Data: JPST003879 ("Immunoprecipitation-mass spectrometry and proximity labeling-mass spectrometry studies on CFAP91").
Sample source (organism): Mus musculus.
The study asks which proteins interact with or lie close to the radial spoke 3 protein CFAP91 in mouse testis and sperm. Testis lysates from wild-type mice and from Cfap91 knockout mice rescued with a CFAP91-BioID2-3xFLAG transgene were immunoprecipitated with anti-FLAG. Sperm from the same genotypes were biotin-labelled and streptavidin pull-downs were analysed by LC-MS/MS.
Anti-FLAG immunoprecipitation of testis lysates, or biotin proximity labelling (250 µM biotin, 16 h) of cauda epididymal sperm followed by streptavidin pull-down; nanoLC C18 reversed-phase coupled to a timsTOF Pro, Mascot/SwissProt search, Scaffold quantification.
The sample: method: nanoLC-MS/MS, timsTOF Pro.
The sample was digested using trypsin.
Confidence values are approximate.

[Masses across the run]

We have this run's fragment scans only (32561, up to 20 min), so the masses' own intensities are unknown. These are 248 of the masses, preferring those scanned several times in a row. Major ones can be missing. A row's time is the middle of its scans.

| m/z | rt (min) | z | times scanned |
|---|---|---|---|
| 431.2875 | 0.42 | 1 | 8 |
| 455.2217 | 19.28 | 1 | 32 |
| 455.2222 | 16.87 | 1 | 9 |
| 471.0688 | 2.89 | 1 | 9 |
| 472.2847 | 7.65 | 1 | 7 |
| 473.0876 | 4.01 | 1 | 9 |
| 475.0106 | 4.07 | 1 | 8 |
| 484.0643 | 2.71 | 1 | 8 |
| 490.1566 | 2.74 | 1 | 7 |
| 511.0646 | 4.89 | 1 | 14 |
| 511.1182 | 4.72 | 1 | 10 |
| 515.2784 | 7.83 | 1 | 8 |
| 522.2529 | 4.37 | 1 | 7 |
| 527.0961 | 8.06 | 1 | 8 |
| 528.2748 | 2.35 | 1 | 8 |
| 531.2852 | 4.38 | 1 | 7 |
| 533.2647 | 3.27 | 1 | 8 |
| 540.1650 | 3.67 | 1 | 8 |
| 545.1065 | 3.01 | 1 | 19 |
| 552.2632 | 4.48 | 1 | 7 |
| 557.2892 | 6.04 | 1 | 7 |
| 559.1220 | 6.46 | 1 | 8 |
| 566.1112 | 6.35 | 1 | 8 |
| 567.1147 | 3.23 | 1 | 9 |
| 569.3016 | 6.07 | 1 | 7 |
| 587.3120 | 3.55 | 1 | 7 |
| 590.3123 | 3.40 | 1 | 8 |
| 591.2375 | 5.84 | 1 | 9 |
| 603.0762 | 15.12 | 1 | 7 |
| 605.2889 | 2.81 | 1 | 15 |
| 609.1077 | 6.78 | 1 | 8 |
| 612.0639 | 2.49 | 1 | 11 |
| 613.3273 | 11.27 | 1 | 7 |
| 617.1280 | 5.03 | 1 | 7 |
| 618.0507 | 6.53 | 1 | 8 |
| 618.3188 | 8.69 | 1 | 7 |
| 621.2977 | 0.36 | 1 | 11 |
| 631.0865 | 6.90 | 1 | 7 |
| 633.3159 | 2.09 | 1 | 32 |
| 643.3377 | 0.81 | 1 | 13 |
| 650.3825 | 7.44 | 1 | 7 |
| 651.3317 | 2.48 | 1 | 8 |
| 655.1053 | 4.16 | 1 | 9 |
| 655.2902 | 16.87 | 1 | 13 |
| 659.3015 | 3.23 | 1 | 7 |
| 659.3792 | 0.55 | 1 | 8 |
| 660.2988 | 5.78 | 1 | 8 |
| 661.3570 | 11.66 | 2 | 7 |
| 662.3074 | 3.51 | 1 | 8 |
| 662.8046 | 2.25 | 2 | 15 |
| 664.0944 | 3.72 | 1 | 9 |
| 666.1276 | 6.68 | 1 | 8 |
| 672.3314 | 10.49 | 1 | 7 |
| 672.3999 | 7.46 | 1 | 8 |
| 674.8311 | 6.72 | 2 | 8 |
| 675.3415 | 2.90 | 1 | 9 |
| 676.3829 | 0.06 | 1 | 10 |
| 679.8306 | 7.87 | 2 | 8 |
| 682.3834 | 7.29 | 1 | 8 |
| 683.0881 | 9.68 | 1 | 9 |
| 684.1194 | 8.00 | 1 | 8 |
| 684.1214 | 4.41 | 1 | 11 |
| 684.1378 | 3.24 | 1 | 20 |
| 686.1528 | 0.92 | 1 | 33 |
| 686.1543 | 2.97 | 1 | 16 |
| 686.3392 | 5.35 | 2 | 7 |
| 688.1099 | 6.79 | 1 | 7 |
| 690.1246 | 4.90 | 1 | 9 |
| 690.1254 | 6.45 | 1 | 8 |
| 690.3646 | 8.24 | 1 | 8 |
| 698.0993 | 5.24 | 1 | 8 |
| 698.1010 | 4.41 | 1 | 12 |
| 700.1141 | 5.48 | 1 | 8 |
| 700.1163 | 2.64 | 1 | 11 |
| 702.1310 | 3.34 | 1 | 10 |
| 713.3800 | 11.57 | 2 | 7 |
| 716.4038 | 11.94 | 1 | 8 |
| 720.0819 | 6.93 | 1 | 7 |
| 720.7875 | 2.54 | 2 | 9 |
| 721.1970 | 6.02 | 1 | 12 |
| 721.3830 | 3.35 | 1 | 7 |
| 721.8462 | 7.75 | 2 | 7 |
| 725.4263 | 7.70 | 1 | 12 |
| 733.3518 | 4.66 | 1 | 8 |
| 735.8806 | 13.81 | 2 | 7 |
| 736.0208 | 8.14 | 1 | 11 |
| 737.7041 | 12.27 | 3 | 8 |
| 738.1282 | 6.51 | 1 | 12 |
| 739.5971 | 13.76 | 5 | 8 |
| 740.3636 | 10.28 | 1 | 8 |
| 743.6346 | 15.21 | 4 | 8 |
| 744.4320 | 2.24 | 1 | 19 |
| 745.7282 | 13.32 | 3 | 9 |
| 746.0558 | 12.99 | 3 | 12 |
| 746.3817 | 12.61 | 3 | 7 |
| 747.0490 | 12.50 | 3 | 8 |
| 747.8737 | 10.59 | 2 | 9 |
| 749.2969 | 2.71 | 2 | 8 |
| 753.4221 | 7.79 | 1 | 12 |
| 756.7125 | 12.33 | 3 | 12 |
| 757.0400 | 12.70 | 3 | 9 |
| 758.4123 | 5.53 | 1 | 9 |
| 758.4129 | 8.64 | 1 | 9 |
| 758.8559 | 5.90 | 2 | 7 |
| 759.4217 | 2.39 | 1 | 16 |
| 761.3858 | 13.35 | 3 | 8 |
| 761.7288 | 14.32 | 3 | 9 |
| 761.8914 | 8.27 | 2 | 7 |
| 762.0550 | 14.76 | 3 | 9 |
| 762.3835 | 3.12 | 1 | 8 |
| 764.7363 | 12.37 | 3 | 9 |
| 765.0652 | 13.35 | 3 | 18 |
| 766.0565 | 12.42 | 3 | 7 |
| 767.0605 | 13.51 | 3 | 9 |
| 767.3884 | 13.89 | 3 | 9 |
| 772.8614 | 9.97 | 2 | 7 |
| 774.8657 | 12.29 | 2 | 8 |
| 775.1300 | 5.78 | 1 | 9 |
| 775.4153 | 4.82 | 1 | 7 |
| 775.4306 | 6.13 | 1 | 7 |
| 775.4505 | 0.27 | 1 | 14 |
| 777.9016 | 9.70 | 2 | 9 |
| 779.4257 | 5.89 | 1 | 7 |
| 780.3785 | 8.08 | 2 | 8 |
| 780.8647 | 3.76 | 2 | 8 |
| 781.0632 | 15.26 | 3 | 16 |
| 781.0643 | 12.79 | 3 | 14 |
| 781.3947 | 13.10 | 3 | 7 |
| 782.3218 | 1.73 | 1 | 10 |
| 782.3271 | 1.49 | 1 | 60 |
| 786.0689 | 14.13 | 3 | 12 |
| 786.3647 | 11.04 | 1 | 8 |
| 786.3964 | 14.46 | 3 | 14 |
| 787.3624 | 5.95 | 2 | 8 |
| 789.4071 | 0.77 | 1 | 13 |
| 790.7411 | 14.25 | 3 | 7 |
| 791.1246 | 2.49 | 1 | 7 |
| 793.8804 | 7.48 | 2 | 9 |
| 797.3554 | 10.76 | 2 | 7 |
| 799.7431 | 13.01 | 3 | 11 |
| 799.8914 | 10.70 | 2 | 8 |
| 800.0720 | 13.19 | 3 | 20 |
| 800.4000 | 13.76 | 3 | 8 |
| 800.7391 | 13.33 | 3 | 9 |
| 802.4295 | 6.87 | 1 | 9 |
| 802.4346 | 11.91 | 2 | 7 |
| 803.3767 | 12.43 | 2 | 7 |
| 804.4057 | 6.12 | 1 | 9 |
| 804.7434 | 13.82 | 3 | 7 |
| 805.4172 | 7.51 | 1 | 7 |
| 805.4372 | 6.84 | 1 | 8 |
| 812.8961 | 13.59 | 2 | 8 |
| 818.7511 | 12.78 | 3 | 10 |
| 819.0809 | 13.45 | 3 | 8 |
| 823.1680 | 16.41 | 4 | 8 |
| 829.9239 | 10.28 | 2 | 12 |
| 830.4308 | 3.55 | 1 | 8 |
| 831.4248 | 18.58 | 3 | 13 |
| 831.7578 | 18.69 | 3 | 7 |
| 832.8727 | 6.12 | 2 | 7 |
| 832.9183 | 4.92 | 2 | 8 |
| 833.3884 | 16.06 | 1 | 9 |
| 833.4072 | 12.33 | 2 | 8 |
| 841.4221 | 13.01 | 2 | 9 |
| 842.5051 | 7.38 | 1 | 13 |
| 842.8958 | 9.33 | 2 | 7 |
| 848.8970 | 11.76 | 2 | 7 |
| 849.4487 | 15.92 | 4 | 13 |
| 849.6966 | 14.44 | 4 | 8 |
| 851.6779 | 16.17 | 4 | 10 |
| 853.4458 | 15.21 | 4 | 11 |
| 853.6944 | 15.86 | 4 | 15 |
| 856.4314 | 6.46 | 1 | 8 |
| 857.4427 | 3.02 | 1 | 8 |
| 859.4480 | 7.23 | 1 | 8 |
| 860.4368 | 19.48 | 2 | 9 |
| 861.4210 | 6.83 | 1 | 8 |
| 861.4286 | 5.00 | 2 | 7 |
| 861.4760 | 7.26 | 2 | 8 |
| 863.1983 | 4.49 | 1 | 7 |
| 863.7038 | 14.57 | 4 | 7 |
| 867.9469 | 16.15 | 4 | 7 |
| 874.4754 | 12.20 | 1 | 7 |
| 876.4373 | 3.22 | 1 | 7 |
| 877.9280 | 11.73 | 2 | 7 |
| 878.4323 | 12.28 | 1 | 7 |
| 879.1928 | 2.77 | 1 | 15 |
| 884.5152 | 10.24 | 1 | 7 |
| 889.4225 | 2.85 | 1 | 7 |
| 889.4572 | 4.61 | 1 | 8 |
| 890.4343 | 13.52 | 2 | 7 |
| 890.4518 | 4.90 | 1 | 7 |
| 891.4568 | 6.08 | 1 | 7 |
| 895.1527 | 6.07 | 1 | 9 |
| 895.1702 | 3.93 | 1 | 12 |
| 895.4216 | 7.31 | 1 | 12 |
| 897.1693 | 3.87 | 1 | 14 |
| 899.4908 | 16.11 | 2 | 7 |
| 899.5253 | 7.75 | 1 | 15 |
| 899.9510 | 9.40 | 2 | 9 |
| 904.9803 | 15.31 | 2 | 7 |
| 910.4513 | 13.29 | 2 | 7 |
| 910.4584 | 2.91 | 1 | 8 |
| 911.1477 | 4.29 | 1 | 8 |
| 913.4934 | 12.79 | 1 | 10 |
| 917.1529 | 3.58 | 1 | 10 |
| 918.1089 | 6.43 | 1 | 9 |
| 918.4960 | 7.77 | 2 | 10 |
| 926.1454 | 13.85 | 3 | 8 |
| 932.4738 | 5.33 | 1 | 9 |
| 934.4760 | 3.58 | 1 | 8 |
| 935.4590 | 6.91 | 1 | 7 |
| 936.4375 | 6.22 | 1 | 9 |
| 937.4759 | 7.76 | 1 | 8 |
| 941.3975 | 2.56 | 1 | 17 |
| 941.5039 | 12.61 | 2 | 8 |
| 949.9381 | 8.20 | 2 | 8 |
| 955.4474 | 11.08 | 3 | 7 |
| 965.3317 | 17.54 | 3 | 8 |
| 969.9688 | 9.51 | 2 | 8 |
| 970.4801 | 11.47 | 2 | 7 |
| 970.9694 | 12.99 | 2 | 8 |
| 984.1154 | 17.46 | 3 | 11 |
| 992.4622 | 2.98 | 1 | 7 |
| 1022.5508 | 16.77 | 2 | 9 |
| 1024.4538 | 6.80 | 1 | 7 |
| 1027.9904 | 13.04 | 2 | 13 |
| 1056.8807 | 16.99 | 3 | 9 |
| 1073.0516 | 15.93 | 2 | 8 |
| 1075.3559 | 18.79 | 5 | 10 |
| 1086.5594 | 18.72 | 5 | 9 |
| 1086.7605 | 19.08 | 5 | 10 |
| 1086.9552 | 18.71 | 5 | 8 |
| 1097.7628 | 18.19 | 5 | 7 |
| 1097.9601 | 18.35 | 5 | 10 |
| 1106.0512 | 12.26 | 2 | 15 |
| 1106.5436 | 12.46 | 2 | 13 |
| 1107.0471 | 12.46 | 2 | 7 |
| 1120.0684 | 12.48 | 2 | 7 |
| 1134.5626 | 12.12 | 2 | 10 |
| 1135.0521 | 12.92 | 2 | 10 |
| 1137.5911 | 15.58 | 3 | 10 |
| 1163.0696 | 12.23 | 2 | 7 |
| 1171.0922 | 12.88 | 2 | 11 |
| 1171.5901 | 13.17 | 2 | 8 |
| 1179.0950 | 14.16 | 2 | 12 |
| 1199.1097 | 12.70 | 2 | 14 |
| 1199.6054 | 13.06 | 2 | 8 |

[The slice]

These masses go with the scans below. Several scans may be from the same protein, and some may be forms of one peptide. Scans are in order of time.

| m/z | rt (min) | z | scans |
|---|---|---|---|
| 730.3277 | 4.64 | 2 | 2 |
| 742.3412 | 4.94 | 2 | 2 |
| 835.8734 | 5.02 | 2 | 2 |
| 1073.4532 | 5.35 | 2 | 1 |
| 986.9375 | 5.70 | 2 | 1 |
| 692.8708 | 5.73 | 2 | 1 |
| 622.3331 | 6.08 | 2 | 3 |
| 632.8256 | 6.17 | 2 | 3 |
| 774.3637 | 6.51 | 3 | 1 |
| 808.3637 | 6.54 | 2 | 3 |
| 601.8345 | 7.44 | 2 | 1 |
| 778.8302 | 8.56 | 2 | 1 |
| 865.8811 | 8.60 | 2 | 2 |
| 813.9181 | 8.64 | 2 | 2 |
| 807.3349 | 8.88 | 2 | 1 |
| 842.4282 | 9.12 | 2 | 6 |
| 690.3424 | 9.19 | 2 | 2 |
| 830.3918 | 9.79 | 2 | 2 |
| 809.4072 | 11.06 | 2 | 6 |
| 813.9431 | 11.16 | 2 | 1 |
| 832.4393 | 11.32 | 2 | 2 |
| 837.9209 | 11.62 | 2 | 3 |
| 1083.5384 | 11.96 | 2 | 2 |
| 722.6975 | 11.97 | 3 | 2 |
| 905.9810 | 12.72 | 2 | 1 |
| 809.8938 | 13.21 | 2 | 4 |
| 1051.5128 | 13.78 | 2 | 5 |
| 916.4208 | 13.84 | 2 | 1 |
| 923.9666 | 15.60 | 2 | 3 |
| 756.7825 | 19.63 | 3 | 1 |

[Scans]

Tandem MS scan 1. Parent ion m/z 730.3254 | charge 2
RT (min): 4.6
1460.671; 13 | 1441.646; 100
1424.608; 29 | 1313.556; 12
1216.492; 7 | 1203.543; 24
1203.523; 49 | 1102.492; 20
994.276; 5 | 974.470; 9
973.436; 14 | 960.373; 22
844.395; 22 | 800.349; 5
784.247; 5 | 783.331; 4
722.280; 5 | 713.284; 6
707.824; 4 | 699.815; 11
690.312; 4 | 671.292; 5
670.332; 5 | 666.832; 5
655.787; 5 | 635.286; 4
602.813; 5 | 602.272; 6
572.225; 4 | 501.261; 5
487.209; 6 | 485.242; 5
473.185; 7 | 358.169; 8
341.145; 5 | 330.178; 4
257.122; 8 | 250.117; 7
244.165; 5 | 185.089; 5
Identified fragments: y2 +PK (244.165); y4 +QE (501.261); y7 +DDL (844.395); y8 +E (973.436); y9 +E (1102.492); y10 +T (1203.543); y10²⁺ (602.272); b2 +[+57.0215]-AQ (257.122); b3 +T (358.169); b4 +E (487.209); b10 (1216.492); b11 +P (1313.556); b3-NH3 (341.145); b6-H2O (713.284); a3 (330.178); int EDDL (473.185)
Assignment: [+57.0215]-AQTEEDDLQEPK (65%)
From: A-kinase anchor protein 12 (Akap12, Q9WTQ5), if the peptide is right

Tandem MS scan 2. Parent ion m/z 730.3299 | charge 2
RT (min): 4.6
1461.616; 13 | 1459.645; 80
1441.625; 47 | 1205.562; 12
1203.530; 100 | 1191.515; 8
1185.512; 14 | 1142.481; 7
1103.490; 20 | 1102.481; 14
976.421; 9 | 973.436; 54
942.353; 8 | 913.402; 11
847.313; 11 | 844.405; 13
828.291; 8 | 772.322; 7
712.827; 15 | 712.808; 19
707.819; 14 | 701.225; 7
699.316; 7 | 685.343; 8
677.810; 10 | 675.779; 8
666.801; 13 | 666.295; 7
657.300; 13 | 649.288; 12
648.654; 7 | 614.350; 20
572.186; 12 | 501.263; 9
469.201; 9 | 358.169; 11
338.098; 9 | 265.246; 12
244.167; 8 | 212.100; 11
Identified fragments: y2 +PK (244.167); y4 +QE (501.263); y5 +L (614.350); y7 +DD (844.405); y8 +E (973.436); y9 +E (1102.481); y10 +T (1203.530); y11²⁺ +Q (666.295); b3 +[+57.0215]-AQT (358.169); y10-H2O (1185.512); y11-H2O²⁺ (657.300); b4-H2O (469.201); b7-H2O (828.291); b8-NH3 (942.353); p (1459.645)
Assignment: [+57.0215]-AQTEEDDLQEPK (80%)
From: A-kinase anchor protein 12 (Akap12, Q9WTQ5), if the peptide is right

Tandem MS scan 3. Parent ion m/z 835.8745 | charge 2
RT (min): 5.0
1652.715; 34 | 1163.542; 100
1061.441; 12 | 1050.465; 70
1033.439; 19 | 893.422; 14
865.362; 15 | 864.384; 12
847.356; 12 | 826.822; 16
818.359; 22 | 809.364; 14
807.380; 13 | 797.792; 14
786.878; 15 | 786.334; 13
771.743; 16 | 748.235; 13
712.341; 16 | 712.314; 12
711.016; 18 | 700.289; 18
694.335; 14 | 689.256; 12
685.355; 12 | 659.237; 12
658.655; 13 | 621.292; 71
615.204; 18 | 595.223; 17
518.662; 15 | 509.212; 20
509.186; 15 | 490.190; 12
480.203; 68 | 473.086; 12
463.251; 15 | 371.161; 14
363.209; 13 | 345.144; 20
Identified fragments: y4 (463.251); y7 +NTE (807.380); y9 +NE (1050.465); y10 +I (1163.542); b3 +TEN (345.144); b5 +YI (621.292); b7 +NE (864.384); y9-NH3 (1033.439); y12-NH3²⁺ (712.314); b4-H2O (490.190); b7-NH3 (847.356); b9-H2O (1061.441)
Assignment: TENYINENTETQSK (90%)
From: Leucine rich repeat containing 37 (Lrrc37, A2A9H6)

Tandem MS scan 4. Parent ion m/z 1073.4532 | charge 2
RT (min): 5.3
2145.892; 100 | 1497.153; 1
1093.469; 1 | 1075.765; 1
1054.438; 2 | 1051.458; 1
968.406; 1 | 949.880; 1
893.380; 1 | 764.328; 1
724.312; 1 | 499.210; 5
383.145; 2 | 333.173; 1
Identified fragments: y3 +GEK (333.173); y8 (764.328); y9 +E (893.380); y11 +AE (1093.469); b5 (499.210); b7 +PQ (724.312); p (2145.892)
Assignment: [+57.0215]-GPSEAPQEAEAEEGATSDGEK (35%)
From: A-kinase anchor protein 12 (Akap12, Q9WTQ5), if the peptide is right

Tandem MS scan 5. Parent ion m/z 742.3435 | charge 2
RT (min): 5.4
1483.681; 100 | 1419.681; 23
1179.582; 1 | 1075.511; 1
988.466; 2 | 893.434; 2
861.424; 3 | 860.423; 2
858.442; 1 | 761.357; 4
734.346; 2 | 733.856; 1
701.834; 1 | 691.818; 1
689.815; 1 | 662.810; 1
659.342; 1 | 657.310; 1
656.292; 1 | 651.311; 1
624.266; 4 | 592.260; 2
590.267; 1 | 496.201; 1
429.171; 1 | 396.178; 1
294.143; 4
Identified fragments: y2 +M[+15.9949]K (294.143); y4 +SD (496.201); y5 +Q (624.266); y8 +AVV (893.434); b6 (761.357); b7 +V (860.423); b8 +Q (988.466); b9 +S (1075.511); p (1483.681)
Assignment: [+57.0215]-RFDDAVVQSDM[+15.9949]K (30%)
From: Heat shock cognate 71 kDa protein (Hspa8, P63017), if the peptide is right

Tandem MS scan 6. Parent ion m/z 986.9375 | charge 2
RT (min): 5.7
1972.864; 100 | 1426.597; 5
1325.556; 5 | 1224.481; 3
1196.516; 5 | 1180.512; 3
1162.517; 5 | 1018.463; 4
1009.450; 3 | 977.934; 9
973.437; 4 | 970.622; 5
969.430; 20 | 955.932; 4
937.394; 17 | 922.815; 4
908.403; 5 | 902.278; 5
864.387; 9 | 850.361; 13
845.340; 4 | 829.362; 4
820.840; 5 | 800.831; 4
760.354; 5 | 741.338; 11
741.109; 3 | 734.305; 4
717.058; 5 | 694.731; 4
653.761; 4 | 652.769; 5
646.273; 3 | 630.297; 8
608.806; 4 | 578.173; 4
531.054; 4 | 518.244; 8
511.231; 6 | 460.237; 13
Identified fragments: y4 (518.244); y7 +GM[+15.9949]Q (850.361); y8 +S (937.394); y11 +STA (1196.516); y12 +E (1325.556); y13 +T (1426.597); y15²⁺ +SS (800.831); b5 (460.237); b9 (864.387); b13 (1180.512); b7-H2O (630.297); b11-H2O (1018.463); b13-H2O (1162.517); p-H2O²⁺ (977.934); p (1972.864)
Assignment: SATLSSTESTASGM[+15.9949]QDEVR (99%)
From: A-kinase anchor protein 12 (Akap12, Q9WTQ5)

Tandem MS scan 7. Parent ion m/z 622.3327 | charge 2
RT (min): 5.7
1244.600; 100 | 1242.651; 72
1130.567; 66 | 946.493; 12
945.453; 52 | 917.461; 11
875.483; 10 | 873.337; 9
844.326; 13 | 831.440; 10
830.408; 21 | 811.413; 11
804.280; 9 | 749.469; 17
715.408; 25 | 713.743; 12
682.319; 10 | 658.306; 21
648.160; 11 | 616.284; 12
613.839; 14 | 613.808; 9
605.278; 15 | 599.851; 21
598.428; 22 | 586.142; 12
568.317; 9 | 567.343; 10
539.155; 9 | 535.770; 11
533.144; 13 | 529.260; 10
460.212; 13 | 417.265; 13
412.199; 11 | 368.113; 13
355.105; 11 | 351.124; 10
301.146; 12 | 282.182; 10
Identified fragments: y6 (715.408); y8 +DD (945.453); b4 (529.260); b5 +E (658.306); b2-NH3 (282.182)
Assignment: [+57.0215]-LKDDEVAQLR (25%); alternatively LK[+57.0215]DDEVAQLR (15%)
From: L-lactate dehydrogenase B chain (Ldhb, P16125), if the peptide is right

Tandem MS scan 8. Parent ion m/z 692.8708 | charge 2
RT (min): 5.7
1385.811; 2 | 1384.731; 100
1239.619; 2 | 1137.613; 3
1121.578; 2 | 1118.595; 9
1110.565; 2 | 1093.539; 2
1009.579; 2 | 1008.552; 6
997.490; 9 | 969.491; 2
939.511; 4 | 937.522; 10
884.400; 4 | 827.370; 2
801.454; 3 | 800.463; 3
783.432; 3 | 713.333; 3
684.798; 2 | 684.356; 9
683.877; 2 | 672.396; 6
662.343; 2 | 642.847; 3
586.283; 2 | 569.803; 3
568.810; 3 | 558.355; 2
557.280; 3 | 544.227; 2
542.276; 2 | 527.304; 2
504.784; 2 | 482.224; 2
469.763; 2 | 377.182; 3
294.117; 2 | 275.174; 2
Identified fragments: y2 +QK (275.174); y5 +GLL (558.355); y6 +N (672.396); y7 +Q (800.463); y8 +H (937.522); y9 +A (1008.552); y9²⁺ (504.784); y10²⁺ +Q (568.810); b3 +TFQ (377.182); b6 +AHQ (713.333); b7 +N (827.370); b8 +G (884.400); b9 +L (997.490); b10 +L (1110.565); y7-NH3 (783.432); b10-NH3 (1093.539); a9 (969.491); p-H2O²⁺ (683.877); p-NH3²⁺ (684.356); p (1384.731)
Assignment: TFQAHQNGLLQK (99%)
From: Thioredoxin reductase 3 (Txnrd3, Q99MD6)

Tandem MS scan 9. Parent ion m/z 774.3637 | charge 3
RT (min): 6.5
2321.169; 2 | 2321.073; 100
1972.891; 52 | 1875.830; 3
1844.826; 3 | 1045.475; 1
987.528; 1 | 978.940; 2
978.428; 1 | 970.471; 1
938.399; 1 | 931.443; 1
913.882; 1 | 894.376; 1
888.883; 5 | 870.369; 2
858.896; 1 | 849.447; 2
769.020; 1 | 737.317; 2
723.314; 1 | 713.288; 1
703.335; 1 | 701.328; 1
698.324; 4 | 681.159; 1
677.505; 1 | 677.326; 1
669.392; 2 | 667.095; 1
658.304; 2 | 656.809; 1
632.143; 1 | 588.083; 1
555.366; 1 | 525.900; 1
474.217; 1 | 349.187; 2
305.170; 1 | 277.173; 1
Identified fragments: y7 (849.447); y14²⁺ (888.883); y15 +V (1875.830); y16 +P (1972.891); y16³⁺ (658.304); b2 +[+57.0215]-YK (349.187); b7²⁺ (474.217); y16-NH3²⁺ (978.428); p (2321.073); int PVC[+57.0215]NQV (698.324); int PYLNQS (703.335)
Assignment: [+57.0215]-YKPVC[+57.0215]NQVEC[+57.0215]HPYLNQSK (35%)
From: Aldo-keto reductase family 1, member C-like (Akr1cl, Q3UXL1), if the peptide is right

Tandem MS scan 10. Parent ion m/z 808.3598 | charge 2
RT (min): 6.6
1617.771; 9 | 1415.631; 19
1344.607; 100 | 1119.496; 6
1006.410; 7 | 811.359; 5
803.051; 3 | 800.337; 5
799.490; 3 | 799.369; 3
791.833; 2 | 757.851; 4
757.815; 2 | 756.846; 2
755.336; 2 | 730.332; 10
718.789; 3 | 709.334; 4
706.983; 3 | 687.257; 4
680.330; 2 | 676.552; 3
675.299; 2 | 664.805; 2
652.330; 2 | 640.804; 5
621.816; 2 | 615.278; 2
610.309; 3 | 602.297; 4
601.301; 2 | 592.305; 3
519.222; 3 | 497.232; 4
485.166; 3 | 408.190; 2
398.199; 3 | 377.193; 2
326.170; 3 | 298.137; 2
Identified fragments: y5 (601.301); y6 +E (730.332); y8 +EM[+15.9949] (1006.410); y9 +L (1119.496); y12 +PGA (1344.607); y13 +A (1415.631); b6 (497.232); b7 +L (610.309); y11-H2O²⁺ (615.278); b5-H2O (408.190); b7-H2O (592.305); p-H2O²⁺ (799.369); int EPA (298.137)
Assignment: EAAPGALEM[+15.9949]EPAEER (90%)
From: HDGF like 1 (Hdgfl1, Q2VPR5)

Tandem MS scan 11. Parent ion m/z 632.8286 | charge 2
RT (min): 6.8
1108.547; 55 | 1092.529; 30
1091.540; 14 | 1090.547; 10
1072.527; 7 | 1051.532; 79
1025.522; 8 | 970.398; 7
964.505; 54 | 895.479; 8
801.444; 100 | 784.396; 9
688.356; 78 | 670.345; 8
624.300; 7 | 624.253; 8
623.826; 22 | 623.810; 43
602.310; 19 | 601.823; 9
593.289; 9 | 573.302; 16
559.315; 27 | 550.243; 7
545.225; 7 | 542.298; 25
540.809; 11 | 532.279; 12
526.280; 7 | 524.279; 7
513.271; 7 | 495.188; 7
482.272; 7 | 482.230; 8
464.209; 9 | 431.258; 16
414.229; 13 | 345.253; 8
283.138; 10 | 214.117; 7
Identified fragments: y4 (431.258); y5 +Q (559.315); y6 +E (688.356); y7 +L (801.444); y8 +Y (964.505); y9 +S (1051.532); y10 +G (1108.547); b2 +[+57.0215]-VG (214.117); b4 +SY (464.209); y4-NH3 (414.229); y6-H2O (670.345); y10-H2O (1090.547); y10-NH3 (1091.540); b3-H2O (283.138); p-H2O²⁺ (623.826)
Assignment: [+57.0215]-VGSYLEQQGVK (85%)
From: Thioredoxin reductase 3 (Txnrd3, Q99MD6)

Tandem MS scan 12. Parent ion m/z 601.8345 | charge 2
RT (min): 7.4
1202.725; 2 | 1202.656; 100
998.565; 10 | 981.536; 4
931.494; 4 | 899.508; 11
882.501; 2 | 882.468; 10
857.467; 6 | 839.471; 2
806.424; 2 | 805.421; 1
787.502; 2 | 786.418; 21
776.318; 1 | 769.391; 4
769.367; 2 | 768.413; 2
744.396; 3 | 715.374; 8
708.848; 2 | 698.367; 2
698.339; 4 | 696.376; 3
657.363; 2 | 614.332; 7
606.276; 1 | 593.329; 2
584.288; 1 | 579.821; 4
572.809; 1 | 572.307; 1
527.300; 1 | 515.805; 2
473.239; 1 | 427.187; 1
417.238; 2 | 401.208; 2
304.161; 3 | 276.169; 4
Identified fragments: y5 (614.332); y6 +T (715.374); y7 +A (786.418); y8 +I (899.508); y9 +V (998.565); b2 +[+57.0215]-FV (304.161); b3 +I (417.238); b8 (931.494); y6-NH3 (698.367); y7-H2O (768.413); y7-NH3 (769.391); y8-NH3 (882.468); y9-NH3 (981.536); a2 (276.169); p-NH3²⁺ (593.329); p (1202.656)
Assignment: [+57.0215]-FVIATGERPR (85%)
From: Thioredoxin reductase 3 (Txnrd3, Q99MD6)

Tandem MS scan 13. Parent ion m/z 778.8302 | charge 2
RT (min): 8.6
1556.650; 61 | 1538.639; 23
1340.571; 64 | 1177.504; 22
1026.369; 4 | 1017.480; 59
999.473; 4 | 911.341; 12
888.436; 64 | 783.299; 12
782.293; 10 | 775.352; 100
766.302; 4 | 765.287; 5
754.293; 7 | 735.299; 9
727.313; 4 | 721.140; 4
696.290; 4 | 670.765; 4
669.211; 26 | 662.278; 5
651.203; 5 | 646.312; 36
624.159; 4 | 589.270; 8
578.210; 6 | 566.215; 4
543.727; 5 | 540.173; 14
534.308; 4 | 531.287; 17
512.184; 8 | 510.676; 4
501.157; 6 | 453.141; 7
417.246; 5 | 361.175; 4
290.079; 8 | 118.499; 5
Identified fragments: y3 +LER (417.246); y5 +GG (531.287); y6 +D (646.312); y7 +E (775.352); y8 +L (888.436); y9 +E (1017.480); y10 +C[+57.0215] (1177.504); y11 +Y (1340.571); y12²⁺ +E (735.299); b4 (540.173); b5 +E (669.211); b6 +L (782.293); b7 +E (911.341); b8 +D (1026.369); y9-H2O (999.473); y11-NH3²⁺ (662.278); b5-H2O (651.203); p (1556.650); int C[+57.0215]E (290.079); int EYC[+57.0215] (453.141)
Assignment: SEYC[+57.0215]ELEDGGLER (99%)
From: a variant or close relative of Epoxide hydrolase 1 (Ephx1, Q9D379)

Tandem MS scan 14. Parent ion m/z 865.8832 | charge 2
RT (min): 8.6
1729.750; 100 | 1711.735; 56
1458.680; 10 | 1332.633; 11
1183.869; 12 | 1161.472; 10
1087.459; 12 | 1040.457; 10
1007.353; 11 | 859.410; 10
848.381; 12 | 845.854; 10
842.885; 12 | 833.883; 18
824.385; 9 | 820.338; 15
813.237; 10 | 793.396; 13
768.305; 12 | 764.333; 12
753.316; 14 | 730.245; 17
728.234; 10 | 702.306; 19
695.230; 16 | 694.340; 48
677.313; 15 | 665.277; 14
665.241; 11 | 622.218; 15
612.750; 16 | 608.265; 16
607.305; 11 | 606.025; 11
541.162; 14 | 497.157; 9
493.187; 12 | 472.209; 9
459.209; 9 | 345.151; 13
Identified fragments: y5 (607.305); y6 +S (694.340); y7 +V (793.396); y6-NH3 (677.313)
Assignment: [+57.0215]-GISC[+57.0215]M[+15.9949]NTTVSESPFK (35%)
From: Inorganic pyrophosphatase (Ppa1, Q9D819), if the peptide is right

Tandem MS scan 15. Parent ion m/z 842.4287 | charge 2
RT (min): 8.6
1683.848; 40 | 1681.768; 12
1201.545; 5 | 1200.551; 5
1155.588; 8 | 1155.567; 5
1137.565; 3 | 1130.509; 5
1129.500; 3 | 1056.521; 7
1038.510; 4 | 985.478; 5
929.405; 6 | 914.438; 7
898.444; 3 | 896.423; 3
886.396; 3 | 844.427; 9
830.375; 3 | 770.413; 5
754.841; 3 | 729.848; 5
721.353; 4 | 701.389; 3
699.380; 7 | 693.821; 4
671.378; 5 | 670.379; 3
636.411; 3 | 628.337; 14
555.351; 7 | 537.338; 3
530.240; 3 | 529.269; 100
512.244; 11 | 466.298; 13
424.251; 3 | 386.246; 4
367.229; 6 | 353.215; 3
Identified fragments: no ion series assigned
Assignment: unassigned

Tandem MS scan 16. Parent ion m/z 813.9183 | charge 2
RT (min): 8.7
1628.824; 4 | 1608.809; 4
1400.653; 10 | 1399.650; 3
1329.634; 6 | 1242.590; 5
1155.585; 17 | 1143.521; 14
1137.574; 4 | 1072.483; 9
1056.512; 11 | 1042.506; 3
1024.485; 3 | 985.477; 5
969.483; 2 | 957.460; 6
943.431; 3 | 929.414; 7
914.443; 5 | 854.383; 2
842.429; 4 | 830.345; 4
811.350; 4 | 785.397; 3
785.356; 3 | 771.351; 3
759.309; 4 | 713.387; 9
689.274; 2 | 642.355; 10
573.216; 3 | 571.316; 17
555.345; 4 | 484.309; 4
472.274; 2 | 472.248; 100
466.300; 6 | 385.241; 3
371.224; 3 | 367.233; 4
Identified fragments: y4 (472.248); y5 +V (571.316); y6 +A (642.355); y7 +A (713.387); y8 +E (842.429); y9 +D (957.460); y10 +D (1072.483); y11 +A (1143.521); y12 +V (1242.590); y13 +S (1329.634); y14 +A (1400.653); b4 (385.241); b5 +V (484.309); b6 +A (555.345); b8 +DD (785.397); b9 +E (914.443); b10 +A (985.477); b11 +A (1056.512); b12 +V (1155.585); b4-H2O (367.233); b5-H2O (466.300); b12-H2O (1137.574); int IASV (371.224)
Assignment: LIASVADDEAAVPNNK (99%)
From: L-lactate dehydrogenase B chain (Ldhb, P16125)

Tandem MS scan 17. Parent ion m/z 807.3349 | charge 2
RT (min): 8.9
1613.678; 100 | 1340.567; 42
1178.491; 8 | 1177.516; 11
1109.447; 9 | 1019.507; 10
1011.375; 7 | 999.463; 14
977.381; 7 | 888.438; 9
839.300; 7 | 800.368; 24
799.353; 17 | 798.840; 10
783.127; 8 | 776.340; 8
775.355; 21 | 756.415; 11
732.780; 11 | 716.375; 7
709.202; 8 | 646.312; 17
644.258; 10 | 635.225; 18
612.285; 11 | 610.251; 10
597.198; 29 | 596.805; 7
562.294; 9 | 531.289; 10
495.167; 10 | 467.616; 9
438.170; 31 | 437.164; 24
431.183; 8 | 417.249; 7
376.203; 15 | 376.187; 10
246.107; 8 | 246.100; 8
Against scan 13, this peptide measures about 57.01 Da heavier. Shared peaks include that scan's y3, y5, y6, y7, y8, y10 and y11.
Identified fragments: y3 +LER (417.249); y5 +GG (531.289); y6 +D (646.312); y7 +E (775.355); y8 +L (888.438); y10 +C[+57.0215]E (1177.516); y11 +Y (1340.567); b3 +[+57.0215]-SEY (437.164); b4 +C[+57.0215] (597.198); y9-H2O (999.463); a2 (246.107); p-NH3²⁺ (798.840); p (1613.678)
Assignment: [+57.0215]-SEYC[+57.0215]ELEDGGLER (70%)
From: a variant or close relative of Epoxide hydrolase 1 (Ephx1, Q9D379), if the peptide is right

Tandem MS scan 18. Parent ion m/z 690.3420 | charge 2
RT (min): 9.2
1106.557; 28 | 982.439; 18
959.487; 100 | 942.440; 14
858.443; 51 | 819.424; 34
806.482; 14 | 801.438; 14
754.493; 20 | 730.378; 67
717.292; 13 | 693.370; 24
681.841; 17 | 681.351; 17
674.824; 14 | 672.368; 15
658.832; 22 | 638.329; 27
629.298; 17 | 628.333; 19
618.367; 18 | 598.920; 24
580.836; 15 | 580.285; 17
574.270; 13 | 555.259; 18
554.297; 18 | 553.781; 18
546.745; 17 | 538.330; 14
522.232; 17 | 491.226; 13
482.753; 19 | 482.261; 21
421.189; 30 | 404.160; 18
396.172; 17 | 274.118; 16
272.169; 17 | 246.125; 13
Identified fragments: y6 (730.378); y7 +Q (858.443); y8 +T (959.487); y9 +F (1106.557); y9²⁺ (553.781); b2 +C[+57.0215]I (274.118); b3 +F (421.189); b4 +T (522.232); a2 (246.125); int FTQN (491.226)
Assignment: C[+57.0215]IFTQNVQDVR (90%)
From: Ceramide synthase 3 (Cers3, Q1A3B0)

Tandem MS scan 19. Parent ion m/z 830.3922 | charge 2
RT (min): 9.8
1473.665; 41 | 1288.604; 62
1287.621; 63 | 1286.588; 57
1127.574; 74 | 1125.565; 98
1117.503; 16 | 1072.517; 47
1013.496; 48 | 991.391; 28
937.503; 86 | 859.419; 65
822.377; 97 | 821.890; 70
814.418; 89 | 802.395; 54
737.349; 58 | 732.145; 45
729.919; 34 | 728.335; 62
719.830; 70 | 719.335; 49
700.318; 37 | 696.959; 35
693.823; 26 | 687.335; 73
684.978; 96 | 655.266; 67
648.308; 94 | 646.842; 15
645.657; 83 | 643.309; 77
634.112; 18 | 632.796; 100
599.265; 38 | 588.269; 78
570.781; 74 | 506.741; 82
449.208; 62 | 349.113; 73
Identified fragments: y6 (648.308); y10 (1117.503); b7 (737.349); b9²⁺ +QF (506.741); b10 +L (1125.565); b11²⁺ +C[+57.0215] (643.309); b13 +ST (1473.665); b7-H2O (719.335); b13-H2O²⁺ (728.335); p-NH3²⁺ (821.890); int C[+57.0215]ST (349.113)
Assignment: ATLQEGHQFLC[+57.0215]STPA (70%)
From: Bis(5'-nucleosyl)-tetraphosphatase [asymmetrical] (Nudt2, P56380), if the peptide is right

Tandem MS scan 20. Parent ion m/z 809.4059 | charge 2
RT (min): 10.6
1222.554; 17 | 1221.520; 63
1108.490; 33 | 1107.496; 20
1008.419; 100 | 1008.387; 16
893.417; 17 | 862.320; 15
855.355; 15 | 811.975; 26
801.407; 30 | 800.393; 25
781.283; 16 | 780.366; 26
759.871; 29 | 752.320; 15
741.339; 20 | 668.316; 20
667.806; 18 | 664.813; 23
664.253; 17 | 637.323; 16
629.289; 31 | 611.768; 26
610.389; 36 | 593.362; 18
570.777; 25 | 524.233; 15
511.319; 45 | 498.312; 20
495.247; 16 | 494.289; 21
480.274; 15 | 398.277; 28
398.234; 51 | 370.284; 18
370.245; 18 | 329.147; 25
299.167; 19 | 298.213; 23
Identified fragments: y4 (495.247); y8 (893.417); y9 +D (1008.419); y10 +V (1107.496); y11 +N (1221.520); y12²⁺ +I (667.806); y14²⁺ +IA (759.871); b5 (511.319); b6 +V (610.389); b5-NH3 (494.289); b6-NH3 (593.362); p-H2O²⁺ (800.393); int IAI (298.213); int AIN (299.167); int AINV (398.234)
Assignment: VIAINVDDPDAANYK (99%)
From: Inorganic pyrophosphatase (Ppa1, Q9D819)

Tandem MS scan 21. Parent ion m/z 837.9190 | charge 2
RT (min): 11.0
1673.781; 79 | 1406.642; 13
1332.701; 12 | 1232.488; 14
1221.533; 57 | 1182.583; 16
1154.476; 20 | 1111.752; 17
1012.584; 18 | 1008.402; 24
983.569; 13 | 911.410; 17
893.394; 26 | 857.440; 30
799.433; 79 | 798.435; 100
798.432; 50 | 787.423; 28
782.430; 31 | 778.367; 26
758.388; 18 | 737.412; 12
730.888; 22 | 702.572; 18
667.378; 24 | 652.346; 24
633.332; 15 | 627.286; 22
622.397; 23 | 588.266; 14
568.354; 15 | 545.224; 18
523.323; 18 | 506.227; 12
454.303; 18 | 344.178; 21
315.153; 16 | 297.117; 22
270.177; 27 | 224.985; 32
Identified fragments: y7 (778.367); y8 +D (893.394); y9 +D (1008.402); y11 +NV (1221.533); b2 +[+57.0215]-VI (270.177); b4 +AI (454.303); b5 +N (568.354); b7 +VD (782.430)
Assignment: [+57.0215]-VIAINVDDPDAANYK (40%)
From: Inorganic pyrophosphatase (Ppa1, Q9D819), if the peptide is right

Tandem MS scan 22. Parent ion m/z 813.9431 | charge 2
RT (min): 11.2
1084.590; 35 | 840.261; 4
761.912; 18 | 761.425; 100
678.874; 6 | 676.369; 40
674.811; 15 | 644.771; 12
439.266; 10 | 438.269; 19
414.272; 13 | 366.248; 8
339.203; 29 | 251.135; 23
Identified fragments: no ion series assigned
Assignment: no reliable match

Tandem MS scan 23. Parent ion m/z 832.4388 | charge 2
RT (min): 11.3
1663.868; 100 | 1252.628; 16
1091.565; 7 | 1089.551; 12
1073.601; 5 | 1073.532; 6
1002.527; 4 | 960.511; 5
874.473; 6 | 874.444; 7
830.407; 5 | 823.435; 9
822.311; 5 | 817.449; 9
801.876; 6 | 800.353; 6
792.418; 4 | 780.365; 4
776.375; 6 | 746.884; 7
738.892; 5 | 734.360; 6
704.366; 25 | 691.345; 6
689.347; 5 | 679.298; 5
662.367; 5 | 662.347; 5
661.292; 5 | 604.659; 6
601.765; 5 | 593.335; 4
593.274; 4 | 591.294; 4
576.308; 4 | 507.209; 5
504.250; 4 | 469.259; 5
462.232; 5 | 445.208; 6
Identified fragments: y5 (504.250); y7 +IS (704.366); y8 +L (817.449); y9 +G (874.473); y10 +Q (1002.527); y11 +S (1089.551); y12 +Y (1252.628); b6 (662.347); b9 +QGL (960.511); b10 +I (1073.601); b8-NH3 (830.407); p-H2O²⁺ (823.435); p (1663.868); int GLQY (462.232)
Assignment: LGLQYSQGLISGSNAR (99%)
From: Translation initiation factor eIF2B subunit delta (Eif2b4, Q61749)

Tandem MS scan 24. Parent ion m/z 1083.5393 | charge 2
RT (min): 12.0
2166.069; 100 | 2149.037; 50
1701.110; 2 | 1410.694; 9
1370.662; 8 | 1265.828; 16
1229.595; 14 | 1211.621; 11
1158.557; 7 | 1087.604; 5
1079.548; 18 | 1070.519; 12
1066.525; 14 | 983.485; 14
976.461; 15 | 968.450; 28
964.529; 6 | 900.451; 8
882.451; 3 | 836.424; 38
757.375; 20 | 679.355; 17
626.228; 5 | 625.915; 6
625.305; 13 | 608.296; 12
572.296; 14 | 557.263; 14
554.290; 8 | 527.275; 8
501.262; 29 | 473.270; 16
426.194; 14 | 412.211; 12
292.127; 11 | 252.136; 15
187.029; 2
Identified fragments: y8 (836.424); y11 +AAT (1079.548); y21²⁺ (983.485); b5 (501.262); b6 +A (572.296); b8 +AN (757.375); b13 (1158.557); b14 +A (1229.595); y13-H2O²⁺ (625.305); b4-H2O (412.211); b6-H2O (554.290); b12-NH3 (1070.519); b14-H2O (1211.621); a5 (473.270); p (2166.069)
Assignment: TVQTAAANAASTAATSAAQNAFK (90%)
From: Secretory carrier-associated membrane protein 1 (Scamp1, Q8K021)

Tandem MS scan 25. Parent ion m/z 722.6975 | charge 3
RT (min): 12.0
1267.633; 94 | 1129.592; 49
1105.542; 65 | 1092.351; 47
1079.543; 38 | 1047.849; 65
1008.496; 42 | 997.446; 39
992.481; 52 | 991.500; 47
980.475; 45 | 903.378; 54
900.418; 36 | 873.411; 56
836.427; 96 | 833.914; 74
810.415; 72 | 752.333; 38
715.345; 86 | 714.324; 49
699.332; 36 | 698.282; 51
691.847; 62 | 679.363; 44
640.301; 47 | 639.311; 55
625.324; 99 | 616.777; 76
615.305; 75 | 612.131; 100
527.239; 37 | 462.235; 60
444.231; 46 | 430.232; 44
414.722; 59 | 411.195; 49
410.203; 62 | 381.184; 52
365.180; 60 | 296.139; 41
Identified fragments: y8 (836.427); y10 +AT (1008.496); y11 +A (1079.543); y13 +ST (1267.633); b4 (430.232); y4-NH3 (462.235); y8-NH3²⁺ (410.203); y10-NH3 (991.500); b7-H2O (625.324); b9-H2O (810.415)
Assignment: TVQTAAANAASTAATSAAQNAFK (60%)
From: Secretory carrier-associated membrane protein 1 (Scamp1, Q8K021), if the peptide is right

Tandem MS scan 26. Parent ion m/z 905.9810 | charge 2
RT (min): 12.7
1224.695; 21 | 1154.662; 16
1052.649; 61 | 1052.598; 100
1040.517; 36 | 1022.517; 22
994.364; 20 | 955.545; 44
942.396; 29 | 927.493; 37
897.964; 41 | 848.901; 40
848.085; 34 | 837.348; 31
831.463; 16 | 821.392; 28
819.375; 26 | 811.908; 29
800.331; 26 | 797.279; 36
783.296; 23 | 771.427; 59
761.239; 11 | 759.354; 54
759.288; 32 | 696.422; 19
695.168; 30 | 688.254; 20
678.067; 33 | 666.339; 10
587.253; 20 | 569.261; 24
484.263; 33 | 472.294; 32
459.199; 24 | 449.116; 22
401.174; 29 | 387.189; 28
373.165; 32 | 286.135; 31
Identified fragments: y8 (771.427); y10 +AL (955.545); y11 +P (1052.598); y13 +AT (1224.695); b2 +[+57.0215]-DI (286.135); b3 +T (387.189); b5 +AE (587.253); b7 +AT (759.354); b10 +PAL (1040.517); b5-H2O (569.261); b10-H2O (1022.517)
Assignment: [+57.0215]-DITAEATPALAQTLPGGK (25%); alternatively D[+57.0215]ITAEATPALAQTLPGGK (5%)
From: A-kinase anchor protein 12 (Akap12, Q9WTQ5), if the peptide is right

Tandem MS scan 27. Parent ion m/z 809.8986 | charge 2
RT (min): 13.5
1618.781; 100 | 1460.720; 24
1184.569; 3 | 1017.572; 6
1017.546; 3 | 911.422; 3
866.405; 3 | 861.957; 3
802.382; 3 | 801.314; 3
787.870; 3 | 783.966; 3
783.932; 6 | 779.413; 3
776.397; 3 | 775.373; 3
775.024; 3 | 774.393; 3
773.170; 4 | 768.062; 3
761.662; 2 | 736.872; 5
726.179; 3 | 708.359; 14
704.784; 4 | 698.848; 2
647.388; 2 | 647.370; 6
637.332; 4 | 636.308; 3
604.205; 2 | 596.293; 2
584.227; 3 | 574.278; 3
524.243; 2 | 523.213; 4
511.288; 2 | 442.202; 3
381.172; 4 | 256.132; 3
Identified fragments: y4 (524.243); y5 +I (637.332); y6 +A (708.359); y9 +PVI (1017.572); y13 (1460.720); b2 +[+57.0215]-TP (256.132); b8 (911.422); p (1618.781)
Assignment: [+57.0215]-TPADC[+57.0215]PVIAIDSFR (40%)
From: Endoplasmic reticulum resident protein 44 (Erp44, Q9D1Q6), if the peptide is right

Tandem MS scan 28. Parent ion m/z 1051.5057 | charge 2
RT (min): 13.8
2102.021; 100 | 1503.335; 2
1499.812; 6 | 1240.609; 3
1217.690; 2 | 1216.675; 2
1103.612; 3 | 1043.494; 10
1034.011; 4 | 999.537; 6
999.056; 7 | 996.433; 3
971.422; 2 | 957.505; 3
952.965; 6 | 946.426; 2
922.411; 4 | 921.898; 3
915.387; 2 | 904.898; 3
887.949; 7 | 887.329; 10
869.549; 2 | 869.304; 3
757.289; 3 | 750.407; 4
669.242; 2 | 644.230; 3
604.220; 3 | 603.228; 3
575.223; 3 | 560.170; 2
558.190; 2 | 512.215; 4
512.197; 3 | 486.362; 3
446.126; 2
Identified fragments: y4 (486.362); y9 (1103.612); y10 +L (1216.675); y13 +PGE (1499.812); y13²⁺ (750.407); b5 (603.228); b7 +PG (757.289); b8-NH3 (869.304); a5 (575.223); p (2102.021)
Assignment: AEQC[+57.0215]NPGELC[+57.0215]QETVLLIK (90%)
From: Testis-expressed protein 101 (Tex101, Q9JMI7)

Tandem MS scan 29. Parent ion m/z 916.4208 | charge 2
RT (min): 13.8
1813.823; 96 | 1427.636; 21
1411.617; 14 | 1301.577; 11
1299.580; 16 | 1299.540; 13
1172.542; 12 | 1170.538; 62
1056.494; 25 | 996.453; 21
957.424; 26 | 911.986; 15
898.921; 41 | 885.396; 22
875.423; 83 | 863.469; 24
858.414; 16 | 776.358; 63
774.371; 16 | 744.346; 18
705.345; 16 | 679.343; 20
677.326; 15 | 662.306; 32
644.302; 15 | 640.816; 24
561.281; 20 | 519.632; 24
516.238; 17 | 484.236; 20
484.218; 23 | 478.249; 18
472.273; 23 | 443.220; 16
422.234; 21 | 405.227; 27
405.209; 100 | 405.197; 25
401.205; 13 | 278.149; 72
Identified fragments: y5 (679.343); y7 +YD (957.424); y8 +V (1056.494); y9 +N (1170.538); y10 +E (1299.580); y11 +Q (1427.636); b3 +[+57.0215]-TFV (405.209); b5 +QE (662.306); b6 +N (776.358); b7 +V (875.423); b4-NH3 (516.238); b5-H2O (644.302); b11-H2O (1411.617); a2 (278.149)
Assignment: [+57.0215]-TFVQENVYDEFVER (40%)
From: Aldehyde dehydrogenase, mitochondrial (Aldh2, P47738), if the peptide is right

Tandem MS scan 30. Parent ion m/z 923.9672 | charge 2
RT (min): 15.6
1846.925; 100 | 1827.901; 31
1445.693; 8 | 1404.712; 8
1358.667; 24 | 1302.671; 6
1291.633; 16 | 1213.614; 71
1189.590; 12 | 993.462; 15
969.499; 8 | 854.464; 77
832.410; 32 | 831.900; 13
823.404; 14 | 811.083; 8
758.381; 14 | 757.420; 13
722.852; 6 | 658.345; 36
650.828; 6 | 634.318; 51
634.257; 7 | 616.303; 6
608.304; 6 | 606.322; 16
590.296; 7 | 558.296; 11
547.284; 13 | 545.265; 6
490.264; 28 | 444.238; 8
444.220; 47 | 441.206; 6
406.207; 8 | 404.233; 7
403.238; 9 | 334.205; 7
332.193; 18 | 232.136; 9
Identified fragments: y2 +GR (232.136); y4 +PD (444.220); y6 +TL (658.345); y7 +V (757.420); y8 +P (854.464); y9 +D (969.499); y11 +PF (1213.614); y12²⁺ +S (650.828); y14²⁺ +SG (722.852); y15²⁺ +A (758.381); y16²⁺ +F (831.900); b3 +AIF (332.193); b4 +A (403.238); b5 +S (490.264); b6 +G (547.284); b7 +S (634.318); b10 +PFD (993.462); b12 +PV (1189.590); y16-NH3²⁺ (823.404); b7-H2O (616.303); a7 (606.322); p (1846.925)
Assignment: AIFASGSPFDPVTLPDGR (98%)
From: NADP-dependent malic enzyme (Me1, P06801)

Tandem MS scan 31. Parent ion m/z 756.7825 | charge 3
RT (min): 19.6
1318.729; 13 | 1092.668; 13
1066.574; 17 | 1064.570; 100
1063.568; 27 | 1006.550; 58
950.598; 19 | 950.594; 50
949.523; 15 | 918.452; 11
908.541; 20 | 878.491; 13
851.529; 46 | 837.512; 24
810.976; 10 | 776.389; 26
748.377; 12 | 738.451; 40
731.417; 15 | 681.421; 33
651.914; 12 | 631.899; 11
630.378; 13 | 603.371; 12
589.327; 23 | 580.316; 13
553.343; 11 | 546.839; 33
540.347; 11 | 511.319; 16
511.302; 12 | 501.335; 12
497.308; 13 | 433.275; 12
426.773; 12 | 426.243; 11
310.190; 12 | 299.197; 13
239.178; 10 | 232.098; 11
Identified fragments: y4 (501.335); y5 +E (630.378); y6 +T (731.417); y7 +F (878.491); y8 +A (949.523); y9 +G (1006.550); y10 +G (1063.568); y13 +AAI (1318.729); b4 (497.308); b6 +AL (681.421); b8 +IG (851.529); b9 +V (950.598); b10²⁺ +A (511.319); b11 +A (1092.668); b11²⁺ (546.839); b13²⁺ +IG (631.899); y11-NH3²⁺ (580.316); b17-H2O²⁺ (810.976)
Assignment: [+57.0215]-IKPTALIGVAAIGGAFTEQILK (60%)
From: NADP-dependent malic enzyme (Me1, P06801), if the peptide is right

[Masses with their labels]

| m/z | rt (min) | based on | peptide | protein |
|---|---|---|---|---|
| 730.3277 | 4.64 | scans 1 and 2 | [+57.0215]-AQTEEDDLQEPK (uncertain) | Akap12, if the peptide is right |
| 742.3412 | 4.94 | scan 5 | [+57.0215]-RFDDAVVQSDM[+15.9949]K (only a guess) | Hspa8, if the peptide is right |
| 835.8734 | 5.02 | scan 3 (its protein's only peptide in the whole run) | TENYINENTETQSK | Lrrc37 (rests on one peptide) |
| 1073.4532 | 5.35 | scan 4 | [+57.0215]-GPSEAPQEAEAEEGATSDGEK (only a guess) | Akap12, if the peptide is right |
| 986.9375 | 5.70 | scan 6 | SATLSSTESTASGM[+15.9949]QDEVR | Akap12 |
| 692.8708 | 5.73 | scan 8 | TFQAHQNGLLQK | Txnrd3 |
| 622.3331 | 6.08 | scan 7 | [+57.0215]-LKDDEVAQLR (only a guess) | Ldhb, if the peptide is right |
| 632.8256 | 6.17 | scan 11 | [+57.0215]-VGSYLEQQGVK | Txnrd3 |
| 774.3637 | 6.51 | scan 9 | [+57.0215]-YKPVC[+57.0215]NQVEC[+57.0215]HPYLNQSK (only a guess) | Akr1cl, if the peptide is right |
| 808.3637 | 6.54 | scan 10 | EAAPGALEM[+15.9949]EPAEER | Hdgfl1 |
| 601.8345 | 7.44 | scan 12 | [+57.0215]-FVIATGERPR | Txnrd3 |
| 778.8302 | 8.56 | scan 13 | SEYC[+57.0215]ELEDGGLER | a variant or close relative of Ephx1 |
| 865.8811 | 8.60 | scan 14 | [+57.0215]-GISC[+57.0215]M[+15.9949]NTTVSESPFK (only a guess) | Ppa1, if the peptide is right |
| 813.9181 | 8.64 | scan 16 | LIASVADDEAAVPNNK | Ldhb |
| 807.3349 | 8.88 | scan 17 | [+57.0215]-SEYC[+57.0215]ELEDGGLER (uncertain) | a variant or close relative of Ephx1, if the peptide is right |
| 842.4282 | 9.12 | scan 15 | unlabelled | - |
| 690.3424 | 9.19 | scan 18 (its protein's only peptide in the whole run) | C[+57.0215]IFTQNVQDVR | Cers3 (rests on one peptide) |
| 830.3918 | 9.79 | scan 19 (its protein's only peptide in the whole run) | ATLQEGHQFLC[+57.0215]STPA (uncertain) | Nudt2, if the peptide is right (rests on one peptide) |
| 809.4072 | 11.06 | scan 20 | VIAINVDDPDAANYK | Ppa1 |
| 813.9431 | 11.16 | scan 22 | unlabelled | - |
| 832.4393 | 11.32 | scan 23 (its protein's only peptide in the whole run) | LGLQYSQGLISGSNAR | Eif2b4 (rests on one peptide) |
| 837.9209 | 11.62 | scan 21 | [+57.0215]-VIAINVDDPDAANYK (only a guess) | Ppa1, if the peptide is right |
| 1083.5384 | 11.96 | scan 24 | TVQTAAANAASTAATSAAQNAFK | Scamp1 |
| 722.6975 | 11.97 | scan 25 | TVQTAAANAASTAATSAAQNAFK (uncertain) | Scamp1, if the peptide is right |
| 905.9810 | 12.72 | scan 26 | [+57.0215]-DITAEATPALAQTLPGGK (only a guess) | Akap12, if the peptide is right |
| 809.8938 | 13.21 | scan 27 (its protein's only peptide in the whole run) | [+57.0215]-TPADC[+57.0215]PVIAIDSFR (only a guess) | Erp44, if the peptide is right (rests on one peptide) |
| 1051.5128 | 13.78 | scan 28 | AEQC[+57.0215]NPGELC[+57.0215]QETVLLIK | Tex101 |
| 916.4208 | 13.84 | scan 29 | [+57.0215]-TFVQENVYDEFVER (only a guess) | Aldh2, if the peptide is right |
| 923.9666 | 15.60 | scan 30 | AIFASGSPFDPVTLPDGR | Me1 |
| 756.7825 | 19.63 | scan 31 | [+57.0215]-IKPTALIGVAAIGGAFTEQILK (uncertain) | Me1, if the peptide is right |

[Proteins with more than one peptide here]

- Scans 8, 11 and 12: 3 peptides of Thioredoxin reductase 3 (Txnrd3, Q99MD6). These scans cover residues 145-156, 310-319 and 389-399 of its 652 residues.